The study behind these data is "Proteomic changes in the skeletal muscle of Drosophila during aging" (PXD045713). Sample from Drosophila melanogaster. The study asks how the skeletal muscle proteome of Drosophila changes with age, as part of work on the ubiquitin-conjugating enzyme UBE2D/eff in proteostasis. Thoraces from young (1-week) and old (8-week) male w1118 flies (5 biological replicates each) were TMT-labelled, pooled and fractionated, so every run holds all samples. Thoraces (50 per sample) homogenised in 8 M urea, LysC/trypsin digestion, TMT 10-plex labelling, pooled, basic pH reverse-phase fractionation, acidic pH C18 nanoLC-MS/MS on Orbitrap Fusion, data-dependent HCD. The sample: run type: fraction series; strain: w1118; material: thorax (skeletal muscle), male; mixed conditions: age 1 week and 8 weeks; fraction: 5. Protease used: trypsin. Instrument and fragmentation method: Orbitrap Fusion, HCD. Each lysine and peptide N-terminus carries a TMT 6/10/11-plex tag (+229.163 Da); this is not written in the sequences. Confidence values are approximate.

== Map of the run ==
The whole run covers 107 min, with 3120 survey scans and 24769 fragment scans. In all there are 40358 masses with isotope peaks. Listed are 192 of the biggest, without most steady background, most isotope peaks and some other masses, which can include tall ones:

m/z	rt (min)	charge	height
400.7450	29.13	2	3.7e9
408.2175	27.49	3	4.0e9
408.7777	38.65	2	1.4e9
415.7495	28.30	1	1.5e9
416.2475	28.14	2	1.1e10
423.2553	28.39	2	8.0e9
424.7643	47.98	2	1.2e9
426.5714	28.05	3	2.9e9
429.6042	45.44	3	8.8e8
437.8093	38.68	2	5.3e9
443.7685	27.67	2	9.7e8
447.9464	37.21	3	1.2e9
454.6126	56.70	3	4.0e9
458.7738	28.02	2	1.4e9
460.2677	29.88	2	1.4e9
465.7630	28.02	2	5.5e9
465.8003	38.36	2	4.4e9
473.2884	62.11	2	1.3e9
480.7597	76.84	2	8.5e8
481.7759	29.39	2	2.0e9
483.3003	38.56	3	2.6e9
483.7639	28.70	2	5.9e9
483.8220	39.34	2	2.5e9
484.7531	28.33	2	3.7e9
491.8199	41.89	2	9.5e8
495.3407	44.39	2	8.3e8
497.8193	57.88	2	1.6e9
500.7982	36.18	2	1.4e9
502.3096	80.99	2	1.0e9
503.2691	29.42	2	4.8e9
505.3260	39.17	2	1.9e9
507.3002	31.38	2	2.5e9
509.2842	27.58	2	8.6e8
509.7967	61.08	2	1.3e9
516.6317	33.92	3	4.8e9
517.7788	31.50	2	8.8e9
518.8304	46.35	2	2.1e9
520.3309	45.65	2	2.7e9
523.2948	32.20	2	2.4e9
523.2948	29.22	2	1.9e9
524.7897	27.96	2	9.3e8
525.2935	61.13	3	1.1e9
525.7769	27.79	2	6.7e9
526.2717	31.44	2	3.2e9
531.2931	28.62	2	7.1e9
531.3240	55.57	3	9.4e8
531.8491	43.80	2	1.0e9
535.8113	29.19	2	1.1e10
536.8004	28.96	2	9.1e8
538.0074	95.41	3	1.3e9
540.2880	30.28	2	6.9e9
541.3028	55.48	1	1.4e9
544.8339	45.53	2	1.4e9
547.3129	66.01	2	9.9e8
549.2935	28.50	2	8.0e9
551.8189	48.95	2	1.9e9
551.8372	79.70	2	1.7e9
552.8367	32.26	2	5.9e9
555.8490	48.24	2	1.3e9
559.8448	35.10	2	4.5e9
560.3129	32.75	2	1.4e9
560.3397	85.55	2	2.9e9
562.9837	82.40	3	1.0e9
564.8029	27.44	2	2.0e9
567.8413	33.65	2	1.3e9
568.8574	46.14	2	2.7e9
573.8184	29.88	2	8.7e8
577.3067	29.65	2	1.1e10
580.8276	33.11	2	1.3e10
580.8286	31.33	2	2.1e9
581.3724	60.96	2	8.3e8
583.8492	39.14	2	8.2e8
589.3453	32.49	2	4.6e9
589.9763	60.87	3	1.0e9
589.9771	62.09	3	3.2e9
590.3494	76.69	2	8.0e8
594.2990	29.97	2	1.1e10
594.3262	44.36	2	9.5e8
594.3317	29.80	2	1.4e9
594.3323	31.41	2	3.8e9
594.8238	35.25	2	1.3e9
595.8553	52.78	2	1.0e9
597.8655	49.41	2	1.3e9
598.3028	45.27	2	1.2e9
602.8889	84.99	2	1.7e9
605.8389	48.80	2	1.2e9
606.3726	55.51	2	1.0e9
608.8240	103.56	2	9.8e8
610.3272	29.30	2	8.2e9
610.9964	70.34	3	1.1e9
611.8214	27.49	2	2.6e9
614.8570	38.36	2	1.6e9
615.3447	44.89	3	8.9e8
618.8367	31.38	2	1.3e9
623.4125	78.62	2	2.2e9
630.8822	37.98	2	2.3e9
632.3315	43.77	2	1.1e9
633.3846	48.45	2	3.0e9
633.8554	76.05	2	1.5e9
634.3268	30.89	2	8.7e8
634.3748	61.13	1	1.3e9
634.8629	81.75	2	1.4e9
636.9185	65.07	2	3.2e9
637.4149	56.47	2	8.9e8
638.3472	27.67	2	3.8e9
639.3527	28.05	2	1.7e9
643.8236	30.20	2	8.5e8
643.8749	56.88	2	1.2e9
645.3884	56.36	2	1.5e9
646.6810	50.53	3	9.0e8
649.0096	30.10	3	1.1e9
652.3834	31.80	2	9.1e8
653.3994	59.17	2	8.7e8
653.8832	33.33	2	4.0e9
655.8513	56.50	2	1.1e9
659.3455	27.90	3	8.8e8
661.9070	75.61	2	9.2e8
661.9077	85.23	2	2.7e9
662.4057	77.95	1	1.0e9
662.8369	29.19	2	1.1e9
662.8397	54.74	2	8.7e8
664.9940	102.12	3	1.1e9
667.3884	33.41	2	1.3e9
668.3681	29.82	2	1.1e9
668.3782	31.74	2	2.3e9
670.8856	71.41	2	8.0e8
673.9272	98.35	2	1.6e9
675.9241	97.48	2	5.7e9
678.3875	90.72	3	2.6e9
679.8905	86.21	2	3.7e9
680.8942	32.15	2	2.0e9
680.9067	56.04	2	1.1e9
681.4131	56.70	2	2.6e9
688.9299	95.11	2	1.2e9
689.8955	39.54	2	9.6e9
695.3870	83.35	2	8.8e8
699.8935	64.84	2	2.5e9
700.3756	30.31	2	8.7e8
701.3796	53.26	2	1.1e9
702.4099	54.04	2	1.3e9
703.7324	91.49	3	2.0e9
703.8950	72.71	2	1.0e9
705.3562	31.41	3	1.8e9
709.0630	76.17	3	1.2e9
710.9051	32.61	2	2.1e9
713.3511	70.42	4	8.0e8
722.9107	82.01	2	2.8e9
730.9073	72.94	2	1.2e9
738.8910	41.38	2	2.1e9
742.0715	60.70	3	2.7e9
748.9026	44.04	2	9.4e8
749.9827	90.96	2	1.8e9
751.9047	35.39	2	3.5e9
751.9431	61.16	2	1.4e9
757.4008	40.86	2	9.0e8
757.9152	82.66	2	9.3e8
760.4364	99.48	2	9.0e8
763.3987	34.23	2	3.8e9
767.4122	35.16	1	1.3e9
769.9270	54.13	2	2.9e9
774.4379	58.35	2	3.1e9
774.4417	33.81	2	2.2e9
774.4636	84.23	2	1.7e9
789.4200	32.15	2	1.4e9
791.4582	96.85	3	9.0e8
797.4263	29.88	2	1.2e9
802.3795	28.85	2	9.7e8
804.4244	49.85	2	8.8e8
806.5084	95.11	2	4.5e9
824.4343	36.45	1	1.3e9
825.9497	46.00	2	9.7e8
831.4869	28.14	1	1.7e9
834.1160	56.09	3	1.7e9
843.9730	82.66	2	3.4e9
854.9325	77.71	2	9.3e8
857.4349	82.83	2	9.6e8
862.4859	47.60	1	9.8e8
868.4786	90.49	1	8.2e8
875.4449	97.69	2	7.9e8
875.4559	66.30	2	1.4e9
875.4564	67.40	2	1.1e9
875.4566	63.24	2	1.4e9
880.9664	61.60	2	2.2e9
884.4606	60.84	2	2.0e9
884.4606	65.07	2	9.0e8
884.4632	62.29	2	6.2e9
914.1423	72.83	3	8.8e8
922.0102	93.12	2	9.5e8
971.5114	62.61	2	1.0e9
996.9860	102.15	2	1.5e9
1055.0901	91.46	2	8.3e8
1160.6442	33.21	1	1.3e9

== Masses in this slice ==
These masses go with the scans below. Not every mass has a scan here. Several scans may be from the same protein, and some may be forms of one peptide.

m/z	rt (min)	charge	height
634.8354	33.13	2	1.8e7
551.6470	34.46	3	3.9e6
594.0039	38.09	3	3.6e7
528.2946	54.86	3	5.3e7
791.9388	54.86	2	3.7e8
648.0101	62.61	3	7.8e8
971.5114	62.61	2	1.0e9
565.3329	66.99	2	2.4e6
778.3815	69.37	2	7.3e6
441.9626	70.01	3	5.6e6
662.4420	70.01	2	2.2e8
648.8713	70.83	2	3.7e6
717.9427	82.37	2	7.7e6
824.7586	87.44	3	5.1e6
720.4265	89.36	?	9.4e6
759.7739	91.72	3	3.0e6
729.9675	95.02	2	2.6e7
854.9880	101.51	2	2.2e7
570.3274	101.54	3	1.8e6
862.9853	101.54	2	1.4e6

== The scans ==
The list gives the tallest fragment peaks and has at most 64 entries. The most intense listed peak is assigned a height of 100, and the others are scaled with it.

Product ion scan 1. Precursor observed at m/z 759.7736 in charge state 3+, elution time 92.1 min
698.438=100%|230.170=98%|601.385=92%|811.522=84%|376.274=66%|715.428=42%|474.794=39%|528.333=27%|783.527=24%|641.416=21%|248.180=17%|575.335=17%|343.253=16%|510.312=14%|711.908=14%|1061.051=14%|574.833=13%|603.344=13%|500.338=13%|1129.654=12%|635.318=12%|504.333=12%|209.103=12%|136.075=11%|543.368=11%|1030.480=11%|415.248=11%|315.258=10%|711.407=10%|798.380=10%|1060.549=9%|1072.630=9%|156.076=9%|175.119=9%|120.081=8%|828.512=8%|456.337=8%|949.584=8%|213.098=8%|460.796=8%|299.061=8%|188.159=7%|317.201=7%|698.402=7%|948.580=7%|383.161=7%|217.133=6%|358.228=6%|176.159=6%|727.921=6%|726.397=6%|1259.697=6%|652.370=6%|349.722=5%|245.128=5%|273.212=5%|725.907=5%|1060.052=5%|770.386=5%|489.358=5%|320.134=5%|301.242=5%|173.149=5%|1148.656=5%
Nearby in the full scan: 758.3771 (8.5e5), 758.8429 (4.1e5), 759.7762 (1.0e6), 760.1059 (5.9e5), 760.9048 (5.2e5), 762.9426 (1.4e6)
Candidate: GAGILGIHAEGPFINPQK
Reliability: confident
Explained peaks: 120.08 = F immonium, 209.10 = internal HA, 217.13 = internal PF-CO, 230.17 = cleaved tag, 245.13 = internal PF, 358.23 = b2, 376.27 = y1, 415.25 = b3, 474.79 = b8²⁺, 500.34 = a4, 504.33 = y2, 510.31 = b9²⁺, 528.33 = b4, 574.83 = b10²⁺, 575.34 = b10²⁺ isotope, 601.39 = y3, 603.34 = b11²⁺, 641.42 = b5, 698.40 = y4-NH3, 698.44 = b6, 715.43 = y4, 783.53 = a7, 811.52 = b7, 828.51 = y5, 948.58 = b8, 949.58 = b8 isotope, 1072.63 = y7, 1129.65 = y8, 1148.66 = b10

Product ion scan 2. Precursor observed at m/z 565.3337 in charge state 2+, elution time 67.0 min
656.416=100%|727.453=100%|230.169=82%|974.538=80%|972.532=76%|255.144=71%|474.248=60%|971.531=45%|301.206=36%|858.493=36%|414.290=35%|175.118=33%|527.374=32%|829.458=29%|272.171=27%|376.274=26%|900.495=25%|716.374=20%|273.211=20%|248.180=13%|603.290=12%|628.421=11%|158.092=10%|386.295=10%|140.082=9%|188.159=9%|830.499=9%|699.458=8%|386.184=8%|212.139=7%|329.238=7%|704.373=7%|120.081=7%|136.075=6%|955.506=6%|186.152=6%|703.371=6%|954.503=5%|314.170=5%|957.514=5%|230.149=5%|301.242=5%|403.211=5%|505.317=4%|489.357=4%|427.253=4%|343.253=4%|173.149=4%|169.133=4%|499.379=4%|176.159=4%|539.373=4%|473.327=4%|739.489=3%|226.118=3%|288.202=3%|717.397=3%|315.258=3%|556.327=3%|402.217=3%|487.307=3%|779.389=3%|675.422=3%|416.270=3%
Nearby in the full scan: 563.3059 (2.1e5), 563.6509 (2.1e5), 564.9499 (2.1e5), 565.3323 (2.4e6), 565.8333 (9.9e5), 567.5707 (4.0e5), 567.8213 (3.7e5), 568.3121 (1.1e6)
Candidate: ALLEAMPR
Reliability: confident
Explained peaks: 158.09 = y1-NH3, 175.12 = y1, 230.17 = cleaved tag, 255.14 = y2-NH3, 272.17 = y2, 273.21 = a1, 301.21 = b1, 314.17 = internal LEA, 386.18 = y3-NH3, 386.30 = a2, 403.21 = y3, 414.29 = b2, 427.25 = internal LLEA, 474.25 = y4, 499.38 = a3, 527.37 = b3, 556.33 = prec-H2O²⁺, 603.29 = y5, 628.42 = a4, 656.42 = b4, 699.46 = a5, 716.37 = y6, 727.45 = b5, 829.46 = y7, 830.50 = a6, 858.49 = b6

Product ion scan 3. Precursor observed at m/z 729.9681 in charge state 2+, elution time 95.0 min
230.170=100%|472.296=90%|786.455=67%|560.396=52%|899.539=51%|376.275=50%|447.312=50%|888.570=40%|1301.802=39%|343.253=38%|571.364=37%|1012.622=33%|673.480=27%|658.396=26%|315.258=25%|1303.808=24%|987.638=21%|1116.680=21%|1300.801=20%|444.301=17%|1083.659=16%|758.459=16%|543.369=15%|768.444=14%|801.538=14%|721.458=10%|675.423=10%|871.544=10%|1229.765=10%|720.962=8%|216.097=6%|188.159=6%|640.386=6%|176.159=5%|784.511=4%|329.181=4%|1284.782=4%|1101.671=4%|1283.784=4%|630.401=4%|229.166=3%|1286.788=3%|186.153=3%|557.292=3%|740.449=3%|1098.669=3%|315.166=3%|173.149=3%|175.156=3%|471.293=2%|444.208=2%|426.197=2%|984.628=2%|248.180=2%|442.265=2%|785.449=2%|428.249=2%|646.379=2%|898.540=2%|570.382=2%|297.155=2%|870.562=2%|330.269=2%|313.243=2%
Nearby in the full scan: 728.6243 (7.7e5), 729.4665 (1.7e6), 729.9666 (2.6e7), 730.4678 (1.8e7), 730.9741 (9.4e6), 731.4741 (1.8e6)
Candidate: LEVSQILAK
Reliability: confident
Explained peaks: 216.10 = internal SQ, 230.17 = cleaved tag, 297.16 = internal VSQ-H2O, 315.17 = internal VSQ, 315.26 = a1, 329.18 = internal SQI, 343.25 = b1, 376.28 = y1, 428.25 = internal VSQI, 442.27 = internal SQIL, 444.21 = internal EVSQ, 444.30 = a2, 447.31 = y2, 472.30 = b2, 543.37 = a3, 560.40 = y3, 571.36 = b3, 630.40 = a4, 640.39 = b4-H2O, 658.40 = b4, 673.48 = y4, 720.96 = prec-H2O²⁺, 721.46 = prec-NH3²⁺, 758.46 = a5, 768.44 = b5-H2O, 784.51 = y5-NH3, 786.46 = b5, 801.54 = y5, 870.56 = y6-H2O, 871.54 = y6-NH3, 888.57 = y6, 899.54 = b6, 984.63 = a7, 987.64 = y7, 1012.62 = b7, 1083.66 = b8, 1098.67 = y8-H2O, 1116.68 = y8

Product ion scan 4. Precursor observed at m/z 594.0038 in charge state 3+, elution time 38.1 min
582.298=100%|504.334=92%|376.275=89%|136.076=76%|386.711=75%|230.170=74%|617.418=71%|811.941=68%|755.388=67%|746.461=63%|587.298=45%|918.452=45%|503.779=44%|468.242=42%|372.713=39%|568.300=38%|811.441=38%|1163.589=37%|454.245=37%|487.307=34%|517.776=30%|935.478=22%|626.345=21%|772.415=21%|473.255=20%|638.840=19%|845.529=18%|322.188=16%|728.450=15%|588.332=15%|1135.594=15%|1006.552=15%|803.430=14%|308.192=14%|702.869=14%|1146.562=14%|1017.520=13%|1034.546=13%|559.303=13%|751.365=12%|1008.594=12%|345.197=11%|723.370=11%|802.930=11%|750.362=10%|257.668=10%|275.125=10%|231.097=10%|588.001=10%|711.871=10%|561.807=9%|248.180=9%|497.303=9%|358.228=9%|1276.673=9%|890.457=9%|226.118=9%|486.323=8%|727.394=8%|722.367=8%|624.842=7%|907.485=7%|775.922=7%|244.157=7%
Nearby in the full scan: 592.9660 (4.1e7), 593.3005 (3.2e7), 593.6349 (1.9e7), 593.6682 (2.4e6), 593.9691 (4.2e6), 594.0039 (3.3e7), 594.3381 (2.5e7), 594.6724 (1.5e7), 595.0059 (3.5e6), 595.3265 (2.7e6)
Candidate: QREEYVELQK
Reliability: confident
Explained peaks: 136.08 = Y immonium, 230.17 = cleaved tag, 244.16 = y2-NH3²⁺, 257.67 = b2²⁺, 322.19 = b3²⁺, 358.23 = b1, 376.28 = y1, 386.71 = b4²⁺, 468.24 = b5²⁺, 486.32 = y2-H2O, 487.31 = y2-NH3, 497.30 = b2-NH3, 504.33 = y2, 517.78 = b6²⁺, 582.30 = b7²⁺, 588.00 = prec-H2O³⁺, 588.33 = prec-NH3³⁺, 617.42 = y3, 624.84 = y8-H2O²⁺, 626.35 = b3-NH3, 638.84 = b8²⁺, 702.87 = b9²⁺, 728.45 = y4-H2O, 746.46 = y4, 755.39 = b4-NH3, 772.42 = b4, 845.53 = y5, 907.49 = a5, 918.45 = b5-NH3, 935.48 = b5, 1006.55 = a6, 1008.59 = y6, 1017.52 = b6-NH3, 1034.55 = b6, 1135.59 = a7, 1146.56 = b7-NH3, 1163.59 = b7, 1276.67 = b8

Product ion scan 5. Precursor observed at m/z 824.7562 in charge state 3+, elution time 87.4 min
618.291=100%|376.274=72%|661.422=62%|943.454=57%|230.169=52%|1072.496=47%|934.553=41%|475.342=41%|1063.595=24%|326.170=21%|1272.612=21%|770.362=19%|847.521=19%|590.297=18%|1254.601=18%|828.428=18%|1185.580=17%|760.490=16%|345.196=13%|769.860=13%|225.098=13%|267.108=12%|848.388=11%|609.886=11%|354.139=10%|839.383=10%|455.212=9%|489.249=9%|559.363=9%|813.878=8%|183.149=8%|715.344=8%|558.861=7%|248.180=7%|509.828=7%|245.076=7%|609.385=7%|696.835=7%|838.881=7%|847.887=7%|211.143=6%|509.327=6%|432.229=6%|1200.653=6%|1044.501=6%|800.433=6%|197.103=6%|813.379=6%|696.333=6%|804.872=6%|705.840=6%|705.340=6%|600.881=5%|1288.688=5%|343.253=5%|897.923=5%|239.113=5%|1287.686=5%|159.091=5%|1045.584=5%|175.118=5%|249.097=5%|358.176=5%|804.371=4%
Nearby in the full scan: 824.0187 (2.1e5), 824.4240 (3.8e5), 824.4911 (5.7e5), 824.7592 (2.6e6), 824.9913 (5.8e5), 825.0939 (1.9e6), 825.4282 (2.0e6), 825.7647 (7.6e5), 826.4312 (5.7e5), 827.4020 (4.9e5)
Candidate: DSGEPLDELSHESSVWVK
Reliability: confident
Explained peaks: 159.09 = W immonium, 183.15 = internal PL-CO, 197.10 = internal SH-CO, 211.14 = internal PL, 225.10 = internal SH, 230.17 = cleaved tag, 239.11 = internal HE-CO, 245.08 = internal DE, 249.10 = internal HE-H2O, 267.11 = internal HE, 326.17 = internal PLD, 345.20 = b1, 354.14 = internal SHE, 376.27 = y1, 432.23 = b2, 455.21 = internal EPLD, 475.34 = y2, 489.25 = b3, 590.30 = a4, 618.29 = b4, 661.42 = y3, 696.33 = b11-H2O²⁺, 696.84 = b11-H2O²⁺ isotope, 705.34 = b11²⁺, 705.84 = b11²⁺ isotope, 715.34 = b5, 760.49 = y4, 769.86 = b12²⁺, 770.36 = b12²⁺ isotope, 800.43 = a6, 804.37 = b13-H2O²⁺, 804.87 = b13-H2O²⁺ isotope, 813.38 = b13²⁺, 813.88 = b13²⁺ isotope, 828.43 = b6, 847.52 = y5, 847.89 = b14-H2O²⁺, 848.39 = b14-H2O²⁺ isotope, 934.55 = y6, 943.45 = b7, 1044.50 = a8, 1045.58 = y7-H2O, 1063.60 = y7, 1072.50 = b8, 1185.58 = b9, 1200.65 = y8, 1254.60 = b10-H2O, 1272.61 = b10, 1287.69 = y9, 1288.69 = y9 isotope

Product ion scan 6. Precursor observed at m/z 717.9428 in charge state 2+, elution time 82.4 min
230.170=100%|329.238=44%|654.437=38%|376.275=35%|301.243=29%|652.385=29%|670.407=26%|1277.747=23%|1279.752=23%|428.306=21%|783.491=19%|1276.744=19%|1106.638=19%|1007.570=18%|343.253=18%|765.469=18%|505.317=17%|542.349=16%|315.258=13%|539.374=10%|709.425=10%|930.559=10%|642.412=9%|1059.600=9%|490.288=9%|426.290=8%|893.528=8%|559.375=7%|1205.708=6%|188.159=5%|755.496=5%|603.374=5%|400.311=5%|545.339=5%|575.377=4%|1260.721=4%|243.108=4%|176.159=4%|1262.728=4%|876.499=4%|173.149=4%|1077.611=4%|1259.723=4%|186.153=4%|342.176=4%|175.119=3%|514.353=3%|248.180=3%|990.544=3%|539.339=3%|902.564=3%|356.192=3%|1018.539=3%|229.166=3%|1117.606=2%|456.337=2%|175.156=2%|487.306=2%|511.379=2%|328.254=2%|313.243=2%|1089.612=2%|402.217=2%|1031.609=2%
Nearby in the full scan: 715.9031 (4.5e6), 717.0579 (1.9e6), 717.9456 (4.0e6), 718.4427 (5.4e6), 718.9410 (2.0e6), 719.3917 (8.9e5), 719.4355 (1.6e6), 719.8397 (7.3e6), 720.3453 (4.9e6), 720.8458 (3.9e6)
Candidate: VVNQLFEK
Reliability: fairly confident
Explained peaks: 230.17 = cleaved tag, 243.11 = internal NQ, 301.24 = a1, 329.24 = b1, 342.18 = internal VNQ, 356.19 = internal NQL, 376.28 = y1, 400.31 = a2, 428.31 = b2, 487.31 = y2-H2O, 505.32 = y2, 514.35 = a3, 542.35 = b3, 642.41 = a4, 652.39 = y3, 670.41 = b4, 709.43 = prec-NH3²⁺, 755.50 = a5, 765.47 = y4, 783.49 = b5, 876.50 = y5-NH3, 893.53 = y5, 902.56 = a6, 930.56 = b6, 990.54 = y6-NH3, 1007.57 = y6, 1031.61 = a7, 1059.60 = b7, 1089.61 = y7-NH3, 1106.64 = y7

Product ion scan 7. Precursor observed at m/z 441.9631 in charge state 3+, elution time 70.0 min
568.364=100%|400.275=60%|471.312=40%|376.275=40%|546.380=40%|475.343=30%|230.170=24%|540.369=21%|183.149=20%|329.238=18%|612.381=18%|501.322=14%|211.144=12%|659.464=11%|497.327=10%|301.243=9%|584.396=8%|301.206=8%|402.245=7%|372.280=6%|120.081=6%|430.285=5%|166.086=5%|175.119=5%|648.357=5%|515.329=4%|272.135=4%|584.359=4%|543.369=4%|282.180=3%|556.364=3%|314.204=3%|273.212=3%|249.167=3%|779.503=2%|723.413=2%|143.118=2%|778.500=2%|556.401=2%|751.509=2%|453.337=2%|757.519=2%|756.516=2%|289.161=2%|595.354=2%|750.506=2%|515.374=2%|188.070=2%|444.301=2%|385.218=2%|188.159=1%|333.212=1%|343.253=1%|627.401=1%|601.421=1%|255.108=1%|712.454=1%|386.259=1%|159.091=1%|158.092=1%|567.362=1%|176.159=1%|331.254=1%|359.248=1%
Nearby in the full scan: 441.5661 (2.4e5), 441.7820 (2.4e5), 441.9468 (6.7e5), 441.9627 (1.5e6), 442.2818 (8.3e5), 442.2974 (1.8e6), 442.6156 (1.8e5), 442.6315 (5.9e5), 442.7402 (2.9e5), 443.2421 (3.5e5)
Candidate: VAPAPLAVK
Reliability: confident
Explained peaks: 183.15 = internal PL-CO, 211.14 = internal PL, 230.17 = cleaved tag, 282.18 = internal APL, 301.24 = a1, 329.24 = b1, 359.25 = y1-NH3, 372.28 = a2, 376.28 = y1, 400.28 = b2, 475.34 = y2, 497.33 = b3, 540.37 = a4, 546.38 = y3, 568.36 = b4, 659.46 = y4, 750.51 = a6, 756.52 = y5, 778.50 = b6

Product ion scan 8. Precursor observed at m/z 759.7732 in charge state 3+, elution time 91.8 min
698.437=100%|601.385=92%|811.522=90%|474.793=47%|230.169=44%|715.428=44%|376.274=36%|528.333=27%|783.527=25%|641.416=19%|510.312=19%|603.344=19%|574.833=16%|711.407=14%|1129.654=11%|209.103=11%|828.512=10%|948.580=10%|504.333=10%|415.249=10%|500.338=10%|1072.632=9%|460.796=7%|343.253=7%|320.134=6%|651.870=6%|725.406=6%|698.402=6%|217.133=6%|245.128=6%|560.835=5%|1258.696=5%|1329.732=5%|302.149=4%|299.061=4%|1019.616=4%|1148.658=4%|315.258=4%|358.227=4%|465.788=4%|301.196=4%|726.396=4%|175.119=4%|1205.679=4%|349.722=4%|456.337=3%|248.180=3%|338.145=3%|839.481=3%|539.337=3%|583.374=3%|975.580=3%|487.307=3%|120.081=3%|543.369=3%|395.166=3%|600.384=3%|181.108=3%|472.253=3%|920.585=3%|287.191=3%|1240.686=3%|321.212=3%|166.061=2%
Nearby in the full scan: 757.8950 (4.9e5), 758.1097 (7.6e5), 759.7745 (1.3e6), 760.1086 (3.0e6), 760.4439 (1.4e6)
The same precursor as scan 1 and at about the same time. The peaks in common include scan 1's b11²⁺, y1, y2, y3, y4, y5, y7 and y8.
Candidate: GAGILGIHAEGPFINPQK
Reliability: confident
Explained peaks: 120.08 = F immonium, 181.11 = internal HA-CO, 209.10 = internal HA, 217.13 = internal PF-CO, 230.17 = cleaved tag, 245.13 = internal PF, 287.19 = b1, 301.20 = y3²⁺, 302.15 = internal GPF, 320.13 = internal HAE-H2O, 338.15 = internal HAE, 358.23 = b2, 376.27 = y1, 395.17 = internal HAEG, 415.25 = b3, 465.79 = b8-H2O²⁺, 472.25 = internal PFIN, 474.79 = b8²⁺, 487.31 = y2-NH3, 500.34 = a4, 504.33 = y2, 510.31 = b9²⁺, 528.33 = b4, 574.83 = b10²⁺, 583.37 = y3-H2O, 601.39 = y3, 603.34 = b11²⁺, 641.42 = b5, 651.87 = b12²⁺, 698.40 = y4-NH3, 698.44 = b6, 715.43 = y4, 725.41 = b13²⁺, 783.53 = a7, 811.52 = b7, 828.51 = y5, 920.59 = a8, 948.58 = b8, 975.58 = y6, 1019.62 = b9, 1072.63 = y7, 1129.65 = y8, 1148.66 = b10, 1205.68 = b11, 1240.69 = y9-H2O, 1258.70 = y9, 1329.73 = y10

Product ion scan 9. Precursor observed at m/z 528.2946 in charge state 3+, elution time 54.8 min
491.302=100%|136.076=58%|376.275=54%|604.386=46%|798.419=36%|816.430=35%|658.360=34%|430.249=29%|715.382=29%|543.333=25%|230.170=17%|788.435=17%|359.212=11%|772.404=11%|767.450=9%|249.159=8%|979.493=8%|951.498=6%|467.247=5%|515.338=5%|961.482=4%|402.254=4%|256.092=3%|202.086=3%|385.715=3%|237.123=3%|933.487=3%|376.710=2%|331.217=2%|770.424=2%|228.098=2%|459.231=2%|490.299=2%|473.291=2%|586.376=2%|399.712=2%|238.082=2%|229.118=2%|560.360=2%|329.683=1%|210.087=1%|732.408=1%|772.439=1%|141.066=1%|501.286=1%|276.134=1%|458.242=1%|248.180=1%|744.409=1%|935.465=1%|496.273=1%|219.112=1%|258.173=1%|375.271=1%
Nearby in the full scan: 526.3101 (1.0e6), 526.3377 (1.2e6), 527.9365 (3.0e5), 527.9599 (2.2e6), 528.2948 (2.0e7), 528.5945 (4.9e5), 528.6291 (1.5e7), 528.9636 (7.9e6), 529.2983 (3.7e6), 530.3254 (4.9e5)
Candidate: EAIDGTYIDK
Reliability: confident
Explained peaks: 136.08 = Y immonium, 229.12 = internal ID, 230.17 = cleaved tag, 331.22 = a1, 359.21 = b1, 376.28 = y1, 402.25 = a2, 430.25 = b2, 473.29 = y2-H2O, 491.30 = y2, 515.34 = a3, 543.33 = b3, 586.38 = y3-H2O, 604.39 = y3, 658.36 = b4, 715.38 = b5, 767.45 = y4, 788.44 = a6, 798.42 = b6-H2O, 816.43 = b6, 951.50 = a7, 961.48 = b7-H2O, 979.49 = b7

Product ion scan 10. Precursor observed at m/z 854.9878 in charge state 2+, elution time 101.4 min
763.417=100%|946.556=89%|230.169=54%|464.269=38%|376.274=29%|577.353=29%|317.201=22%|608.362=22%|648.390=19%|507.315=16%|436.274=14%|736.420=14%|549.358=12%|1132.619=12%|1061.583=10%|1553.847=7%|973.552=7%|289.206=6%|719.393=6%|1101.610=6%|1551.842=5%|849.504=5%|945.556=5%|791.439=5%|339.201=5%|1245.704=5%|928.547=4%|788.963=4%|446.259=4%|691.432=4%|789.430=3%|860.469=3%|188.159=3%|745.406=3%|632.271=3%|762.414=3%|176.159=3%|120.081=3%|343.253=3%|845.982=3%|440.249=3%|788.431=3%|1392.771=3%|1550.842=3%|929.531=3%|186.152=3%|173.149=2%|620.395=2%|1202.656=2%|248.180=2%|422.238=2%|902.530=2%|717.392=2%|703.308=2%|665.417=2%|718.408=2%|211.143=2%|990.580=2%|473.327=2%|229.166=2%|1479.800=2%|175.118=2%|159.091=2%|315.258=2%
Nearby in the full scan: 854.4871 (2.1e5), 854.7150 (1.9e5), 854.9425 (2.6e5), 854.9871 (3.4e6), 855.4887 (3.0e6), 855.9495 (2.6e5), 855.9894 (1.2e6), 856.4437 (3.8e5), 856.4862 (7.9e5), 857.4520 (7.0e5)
Candidate: SFIADPLQTMK
Reliability: confident
Explained peaks: 120.08 = F immonium, 211.14 = internal PL, 230.17 = cleaved tag, 289.21 = a1, 317.20 = b1, 339.20 = internal PLQ, 376.27 = y1, 436.27 = a2, 440.25 = internal PLQT, 446.26 = b2-H2O, 464.27 = b2, 507.32 = y2, 549.36 = a3, 577.35 = b3, 608.36 = y3, 620.40 = a4, 648.39 = b4, 718.41 = y4-H2O, 719.39 = y4-NH3, 736.42 = y4, 745.41 = b5-H2O, 763.42 = b5, 845.98 = prec-H2O²⁺, 849.50 = y5, 860.47 = b6, 928.55 = y6-H2O, 929.53 = y6-NH3, 945.56 = a7, 946.56 = y6, 973.55 = b7, 1061.58 = y7, 1101.61 = b8, 1132.62 = y8, 1202.66 = b9, 1245.70 = y9, 1392.77 = y10

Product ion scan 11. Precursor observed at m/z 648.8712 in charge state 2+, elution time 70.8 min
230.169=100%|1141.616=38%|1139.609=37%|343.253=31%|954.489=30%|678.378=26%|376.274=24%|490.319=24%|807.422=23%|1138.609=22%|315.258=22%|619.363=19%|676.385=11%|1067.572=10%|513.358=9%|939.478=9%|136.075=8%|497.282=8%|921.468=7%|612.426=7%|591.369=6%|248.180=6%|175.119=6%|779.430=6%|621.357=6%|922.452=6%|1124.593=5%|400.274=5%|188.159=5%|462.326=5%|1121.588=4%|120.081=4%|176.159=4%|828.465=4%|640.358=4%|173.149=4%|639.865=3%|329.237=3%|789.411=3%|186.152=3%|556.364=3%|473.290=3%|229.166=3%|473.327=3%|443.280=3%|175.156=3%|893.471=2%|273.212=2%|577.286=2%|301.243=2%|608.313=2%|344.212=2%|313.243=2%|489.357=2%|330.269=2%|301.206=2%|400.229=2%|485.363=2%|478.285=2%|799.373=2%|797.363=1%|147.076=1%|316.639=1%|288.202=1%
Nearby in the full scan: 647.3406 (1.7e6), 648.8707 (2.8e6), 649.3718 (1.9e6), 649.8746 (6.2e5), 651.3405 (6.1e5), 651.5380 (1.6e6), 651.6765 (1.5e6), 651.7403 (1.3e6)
Candidate: LFEGMNK
Reliability: confident
Explained peaks: 120.08 = F immonium, 230.17 = cleaved tag, 315.26 = a1, 343.25 = b1, 376.27 = y1, 462.33 = a2, 473.29 = y2-NH3, 490.32 = b2, 591.37 = a3, 619.36 = b3, 621.36 = y3, 639.87 = prec-H2O²⁺, 640.36 = prec-NH3²⁺, 676.39 = b4, 678.38 = y4, 779.43 = a5, 789.41 = b5-H2O, 807.42 = b5, 893.47 = a6, 921.47 = b6, 954.49 = y6

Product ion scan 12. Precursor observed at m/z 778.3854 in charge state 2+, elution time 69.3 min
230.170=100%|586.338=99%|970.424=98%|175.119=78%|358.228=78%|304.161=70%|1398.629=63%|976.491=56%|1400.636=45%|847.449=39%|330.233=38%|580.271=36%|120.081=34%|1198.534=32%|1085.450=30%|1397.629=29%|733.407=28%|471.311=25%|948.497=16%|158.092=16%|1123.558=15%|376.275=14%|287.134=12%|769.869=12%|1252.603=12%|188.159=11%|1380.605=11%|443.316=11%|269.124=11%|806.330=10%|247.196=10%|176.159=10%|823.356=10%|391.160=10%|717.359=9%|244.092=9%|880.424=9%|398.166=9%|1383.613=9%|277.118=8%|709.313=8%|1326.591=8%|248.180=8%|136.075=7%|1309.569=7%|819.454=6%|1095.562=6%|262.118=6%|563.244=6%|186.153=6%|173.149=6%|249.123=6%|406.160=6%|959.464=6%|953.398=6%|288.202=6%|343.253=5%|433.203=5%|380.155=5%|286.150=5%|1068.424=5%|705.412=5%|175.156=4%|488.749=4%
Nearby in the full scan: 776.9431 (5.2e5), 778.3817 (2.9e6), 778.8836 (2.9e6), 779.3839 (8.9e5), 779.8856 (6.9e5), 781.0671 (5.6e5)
Candidate: QIDFNEFEER
Reliability: confident
Explained peaks: 120.08 = F immonium, 158.09 = y1-NH3, 175.12 = y1, 230.17 = cleaved tag, 244.09 = internal NE, 249.12 = internal EF-CO, 262.12 = internal FN, 277.12 = internal EF, 286.15 = y2-H2O, 287.13 = y2-NH3, 304.16 = y2, 330.23 = a1, 358.23 = b1, 391.16 = internal FNE, 406.16 = internal EFE, 433.20 = y3, 443.32 = a2, 471.31 = b2, 563.24 = y4-NH3, 580.27 = y4, 586.34 = b3, 705.41 = a4, 709.31 = y5, 733.41 = b4, 769.87 = prec-NH3²⁺, 806.33 = y6-NH3, 819.45 = a5, 823.36 = y6, 847.45 = b5, 948.50 = a6, 953.40 = y7-NH3, 959.46 = b6-NH3, 970.42 = y7, 976.49 = b6, 1068.42 = y8-NH3, 1085.45 = y8, 1095.56 = a7, 1123.56 = b7, 1198.53 = y9, 1252.60 = b8

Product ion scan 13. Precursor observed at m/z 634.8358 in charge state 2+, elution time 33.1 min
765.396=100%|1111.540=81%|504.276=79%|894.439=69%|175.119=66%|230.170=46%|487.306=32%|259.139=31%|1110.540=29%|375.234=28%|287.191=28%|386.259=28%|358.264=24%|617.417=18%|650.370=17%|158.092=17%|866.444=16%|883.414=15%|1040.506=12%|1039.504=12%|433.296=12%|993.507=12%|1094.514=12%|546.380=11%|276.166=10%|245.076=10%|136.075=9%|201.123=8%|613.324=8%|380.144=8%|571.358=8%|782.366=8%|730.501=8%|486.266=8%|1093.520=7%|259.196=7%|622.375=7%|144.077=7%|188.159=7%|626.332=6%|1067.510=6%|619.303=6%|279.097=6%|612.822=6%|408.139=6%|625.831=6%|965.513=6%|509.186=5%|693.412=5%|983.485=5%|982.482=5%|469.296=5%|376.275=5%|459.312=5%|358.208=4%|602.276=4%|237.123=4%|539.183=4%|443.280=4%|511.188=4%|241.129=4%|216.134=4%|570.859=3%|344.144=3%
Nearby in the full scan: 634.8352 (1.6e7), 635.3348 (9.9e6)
Candidate: GVTYDEVTR
Reliability: confident
Explained peaks: 136.08 = Y immonium, 158.09 = y1-NH3, 175.12 = y1, 201.12 = internal VT, 230.17 = cleaved tag, 245.08 = internal DE, 259.14 = y2-NH3, 259.20 = a1, 276.17 = y2, 279.10 = internal YD, 287.19 = b1, 344.14 = internal DEV, 358.21 = y3-NH3, 358.26 = a2, 375.23 = y3, 380.14 = internal TYD, 386.26 = b2, 408.14 = internal YDE, 459.31 = a3, 469.30 = b3-H2O, 486.27 = y4-H2O, 487.31 = b3, 504.28 = y4, 509.19 = internal TYDE, 602.28 = y5-NH3, 619.30 = y5, 622.38 = a4, 625.83 = prec-H2O²⁺, 626.33 = prec-H2O²⁺ isotope, 650.37 = b4, 765.40 = b5, 782.37 = y6, 866.44 = a6, 883.41 = y7, 894.44 = b6, 965.51 = a7, 982.48 = y8, 983.49 = y8 isotope, 993.51 = b7

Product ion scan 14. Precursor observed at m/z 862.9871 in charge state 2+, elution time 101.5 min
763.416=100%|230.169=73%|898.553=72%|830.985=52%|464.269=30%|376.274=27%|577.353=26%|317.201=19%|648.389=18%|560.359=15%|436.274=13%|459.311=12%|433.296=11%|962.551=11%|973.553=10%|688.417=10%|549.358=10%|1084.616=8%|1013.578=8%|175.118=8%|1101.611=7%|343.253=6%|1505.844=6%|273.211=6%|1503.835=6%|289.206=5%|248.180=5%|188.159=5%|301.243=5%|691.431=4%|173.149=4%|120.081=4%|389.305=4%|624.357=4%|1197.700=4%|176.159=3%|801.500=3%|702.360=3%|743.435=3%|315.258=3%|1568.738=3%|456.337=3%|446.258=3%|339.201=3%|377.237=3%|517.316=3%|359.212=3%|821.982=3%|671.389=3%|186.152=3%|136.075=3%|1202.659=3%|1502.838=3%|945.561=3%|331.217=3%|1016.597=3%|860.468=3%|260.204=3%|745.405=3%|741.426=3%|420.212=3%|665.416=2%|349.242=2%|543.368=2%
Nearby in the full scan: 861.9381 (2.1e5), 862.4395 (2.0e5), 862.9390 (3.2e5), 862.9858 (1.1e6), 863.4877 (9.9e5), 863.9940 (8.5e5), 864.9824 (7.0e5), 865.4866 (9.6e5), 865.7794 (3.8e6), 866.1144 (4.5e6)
Relative to scan 10, the neutral mass is about 16.00 Da heavier. Recurring here: that scan's b3, b4, b5, b6, b7, b8, b9 and y1. Moved by the same mass: that scan's y3 to 624.36, y6 to 962.55.
Candidate: SFIADPLQTM[+15.9949]K
Reliability: confident
Explained peaks: 120.08 = F immonium, 230.17 = cleaved tag, 289.21 = a1, 317.20 = b1, 339.20 = internal PLQ, 376.27 = y1, 436.27 = a2, 446.26 = b2-H2O, 459.31 = y2-CH4SO, 464.27 = b2, 549.36 = a3, 560.36 = y3-CH4SO, 577.35 = b3, 624.36 = y3, 648.39 = b4, 688.42 = y4-CH4SO, 745.41 = b5-H2O, 763.42 = b5, 801.50 = y5-CH4SO, 830.99 = prec-CH4SO²⁺, 860.47 = b6, 898.55 = y6-CH4SO, 945.56 = a7, 962.55 = y6, 973.55 = b7, 1013.58 = y7-CH4SO, 1084.62 = y8-CH4SO, 1101.61 = b8, 1197.70 = y9-CH4SO, 1202.66 = b9

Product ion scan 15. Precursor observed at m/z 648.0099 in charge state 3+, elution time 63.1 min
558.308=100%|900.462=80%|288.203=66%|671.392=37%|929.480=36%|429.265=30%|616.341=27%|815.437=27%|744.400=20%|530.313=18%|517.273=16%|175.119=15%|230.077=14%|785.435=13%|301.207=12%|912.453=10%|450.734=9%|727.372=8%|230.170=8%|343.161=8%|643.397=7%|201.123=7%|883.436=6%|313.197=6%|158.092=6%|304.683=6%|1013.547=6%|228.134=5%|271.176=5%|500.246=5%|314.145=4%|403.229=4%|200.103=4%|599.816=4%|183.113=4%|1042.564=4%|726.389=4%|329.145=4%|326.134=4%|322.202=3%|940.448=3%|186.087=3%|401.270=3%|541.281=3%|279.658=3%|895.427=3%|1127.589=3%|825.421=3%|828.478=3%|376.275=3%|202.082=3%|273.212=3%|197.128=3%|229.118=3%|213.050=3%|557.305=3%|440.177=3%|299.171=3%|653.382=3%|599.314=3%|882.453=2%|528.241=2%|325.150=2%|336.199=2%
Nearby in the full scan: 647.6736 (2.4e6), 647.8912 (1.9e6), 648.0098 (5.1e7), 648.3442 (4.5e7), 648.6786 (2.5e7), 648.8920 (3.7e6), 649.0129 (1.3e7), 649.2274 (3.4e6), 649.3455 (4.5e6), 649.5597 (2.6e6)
Candidate: AQEINDLNAQVNDLR
Reliability: confident
Explained peaks: 158.09 = y1-NH3, 175.12 = y1, 186.09 = internal NA, 200.10 = internal AQ, 201.12 = internal DL-CO, 202.08 = internal ND-CO, 228.13 = internal IN, 229.12 = internal DL, 230.08 = internal ND, 230.17 = cleaved tag, 271.18 = y2-NH3, 273.21 = a1, 288.20 = y2, 299.17 = internal LNA, 301.21 = b1, 314.15 = internal NAQ, 329.15 = internal VND, 343.16 = internal IND, 401.27 = a2, 403.23 = y3, 429.27 = b2, 500.25 = y4-NH3, 517.27 = y4, 530.31 = a3, 541.28 = b3-NH3, 558.31 = b3, 599.31 = y5-NH3, 616.34 = y5, 643.40 = a4, 653.38 = b4-H2O, 671.39 = b4, 726.39 = y6-H2O, 727.37 = y6-NH3, 744.40 = y6, 785.44 = b5, 815.44 = y7, 882.45 = b6-H2O, 883.44 = b6-NH3, 900.46 = b6, 912.45 = y8-NH3, 929.48 = y8, 1013.55 = b7, 1042.56 = y9, 1127.59 = b8

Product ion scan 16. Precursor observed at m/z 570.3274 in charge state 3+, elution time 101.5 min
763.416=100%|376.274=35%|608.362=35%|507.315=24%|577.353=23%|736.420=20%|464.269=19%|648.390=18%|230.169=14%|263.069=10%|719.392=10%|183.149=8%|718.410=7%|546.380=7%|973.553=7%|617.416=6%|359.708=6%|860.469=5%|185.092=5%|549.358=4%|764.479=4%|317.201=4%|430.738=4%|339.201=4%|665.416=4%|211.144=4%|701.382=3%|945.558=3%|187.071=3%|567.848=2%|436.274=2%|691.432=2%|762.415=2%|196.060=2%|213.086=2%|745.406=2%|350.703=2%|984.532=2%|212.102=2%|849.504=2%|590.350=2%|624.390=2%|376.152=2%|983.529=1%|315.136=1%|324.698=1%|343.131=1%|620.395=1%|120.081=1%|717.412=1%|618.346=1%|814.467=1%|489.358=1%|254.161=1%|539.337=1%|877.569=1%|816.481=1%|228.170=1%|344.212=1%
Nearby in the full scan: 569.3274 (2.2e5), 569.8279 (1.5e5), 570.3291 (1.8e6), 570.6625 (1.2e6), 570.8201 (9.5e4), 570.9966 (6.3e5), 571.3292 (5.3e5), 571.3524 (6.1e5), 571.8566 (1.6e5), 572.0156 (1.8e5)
The same neutral mass as scan 10, at another charge and at about the same time. The peaks in common include scan 10's b5, b6, b7, y1, y2, y3, y4 and y5.
Candidate: SFIADPLQTMK
Reliability: confident
Explained peaks: 120.08 = F immonium, 183.15 = internal PL-CO, 185.09 = internal DP-CO, 187.07 = internal AD, 211.14 = internal PL, 213.09 = internal DP, 230.17 = cleaved tag, 254.16 = y2²⁺, 317.20 = b1, 339.20 = internal PLQ, 359.71 = y4-H2O²⁺, 376.27 = y1, 436.27 = a2, 464.27 = b2, 507.32 = y2, 549.36 = a3, 577.35 = b3, 590.35 = y3-H2O, 608.36 = y3, 620.40 = a4, 648.39 = b4, 718.41 = y4-H2O, 719.39 = y4-NH3, 736.42 = y4, 745.41 = b5-H2O, 763.42 = b5, 849.50 = y5, 860.47 = b6, 945.56 = a7, 973.55 = b7

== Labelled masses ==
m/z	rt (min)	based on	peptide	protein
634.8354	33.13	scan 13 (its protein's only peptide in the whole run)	GVTYDEVTR	orion (rests on one peptide)
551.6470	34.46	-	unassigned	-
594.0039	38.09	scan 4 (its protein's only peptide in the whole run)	QREEYVELQK	wrm1 (rests on one peptide)
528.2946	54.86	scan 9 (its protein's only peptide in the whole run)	EAIDGTYIDK	RpS11 (rests on one peptide)
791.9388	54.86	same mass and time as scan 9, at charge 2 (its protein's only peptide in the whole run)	EAIDGTYIDK	RpS11 (rests on one peptide)
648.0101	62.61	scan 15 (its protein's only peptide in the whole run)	AQEINDLNAQVNDLR	wupA (rests on one peptide)
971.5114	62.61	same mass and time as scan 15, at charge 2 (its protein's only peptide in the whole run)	AQEINDLNAQVNDLR	wupA (rests on one peptide)
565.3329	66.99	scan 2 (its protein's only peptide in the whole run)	ALLEAMPR	Myo10A (rests on one peptide)
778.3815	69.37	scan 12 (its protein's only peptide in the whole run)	QIDFNEFEER	Frl (rests on one peptide)
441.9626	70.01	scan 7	VAPAPLAVK	RpL7A
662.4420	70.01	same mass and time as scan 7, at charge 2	VAPAPLAVK	RpL7A
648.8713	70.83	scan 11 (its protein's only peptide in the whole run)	LFEGMNK	sp3 (rests on one peptide)
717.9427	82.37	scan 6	VVNQLFEK	RpL7A
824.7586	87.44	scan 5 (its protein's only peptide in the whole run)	DSGEPLDELSHESSVWVK	bgm (rests on one peptide)
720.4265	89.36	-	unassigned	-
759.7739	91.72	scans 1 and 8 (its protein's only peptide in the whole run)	GAGILGIHAEGPFINPQK	CG17065 (rests on one peptide)
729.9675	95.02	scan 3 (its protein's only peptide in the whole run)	LEVSQILAK	Sil1 (rests on one peptide)
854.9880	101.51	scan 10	SFIADPLQTMK	Tom70
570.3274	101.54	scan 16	SFIADPLQTMK	Tom70
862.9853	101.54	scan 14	SFIADPLQTM[+15.9949]K	Tom70

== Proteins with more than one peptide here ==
- Scans 6 and 7: 2 peptides of Large ribosomal subunit protein eL8 (RpL7A, P46223). These scans cover residues 17-25 and 32-39 of its 271 residues.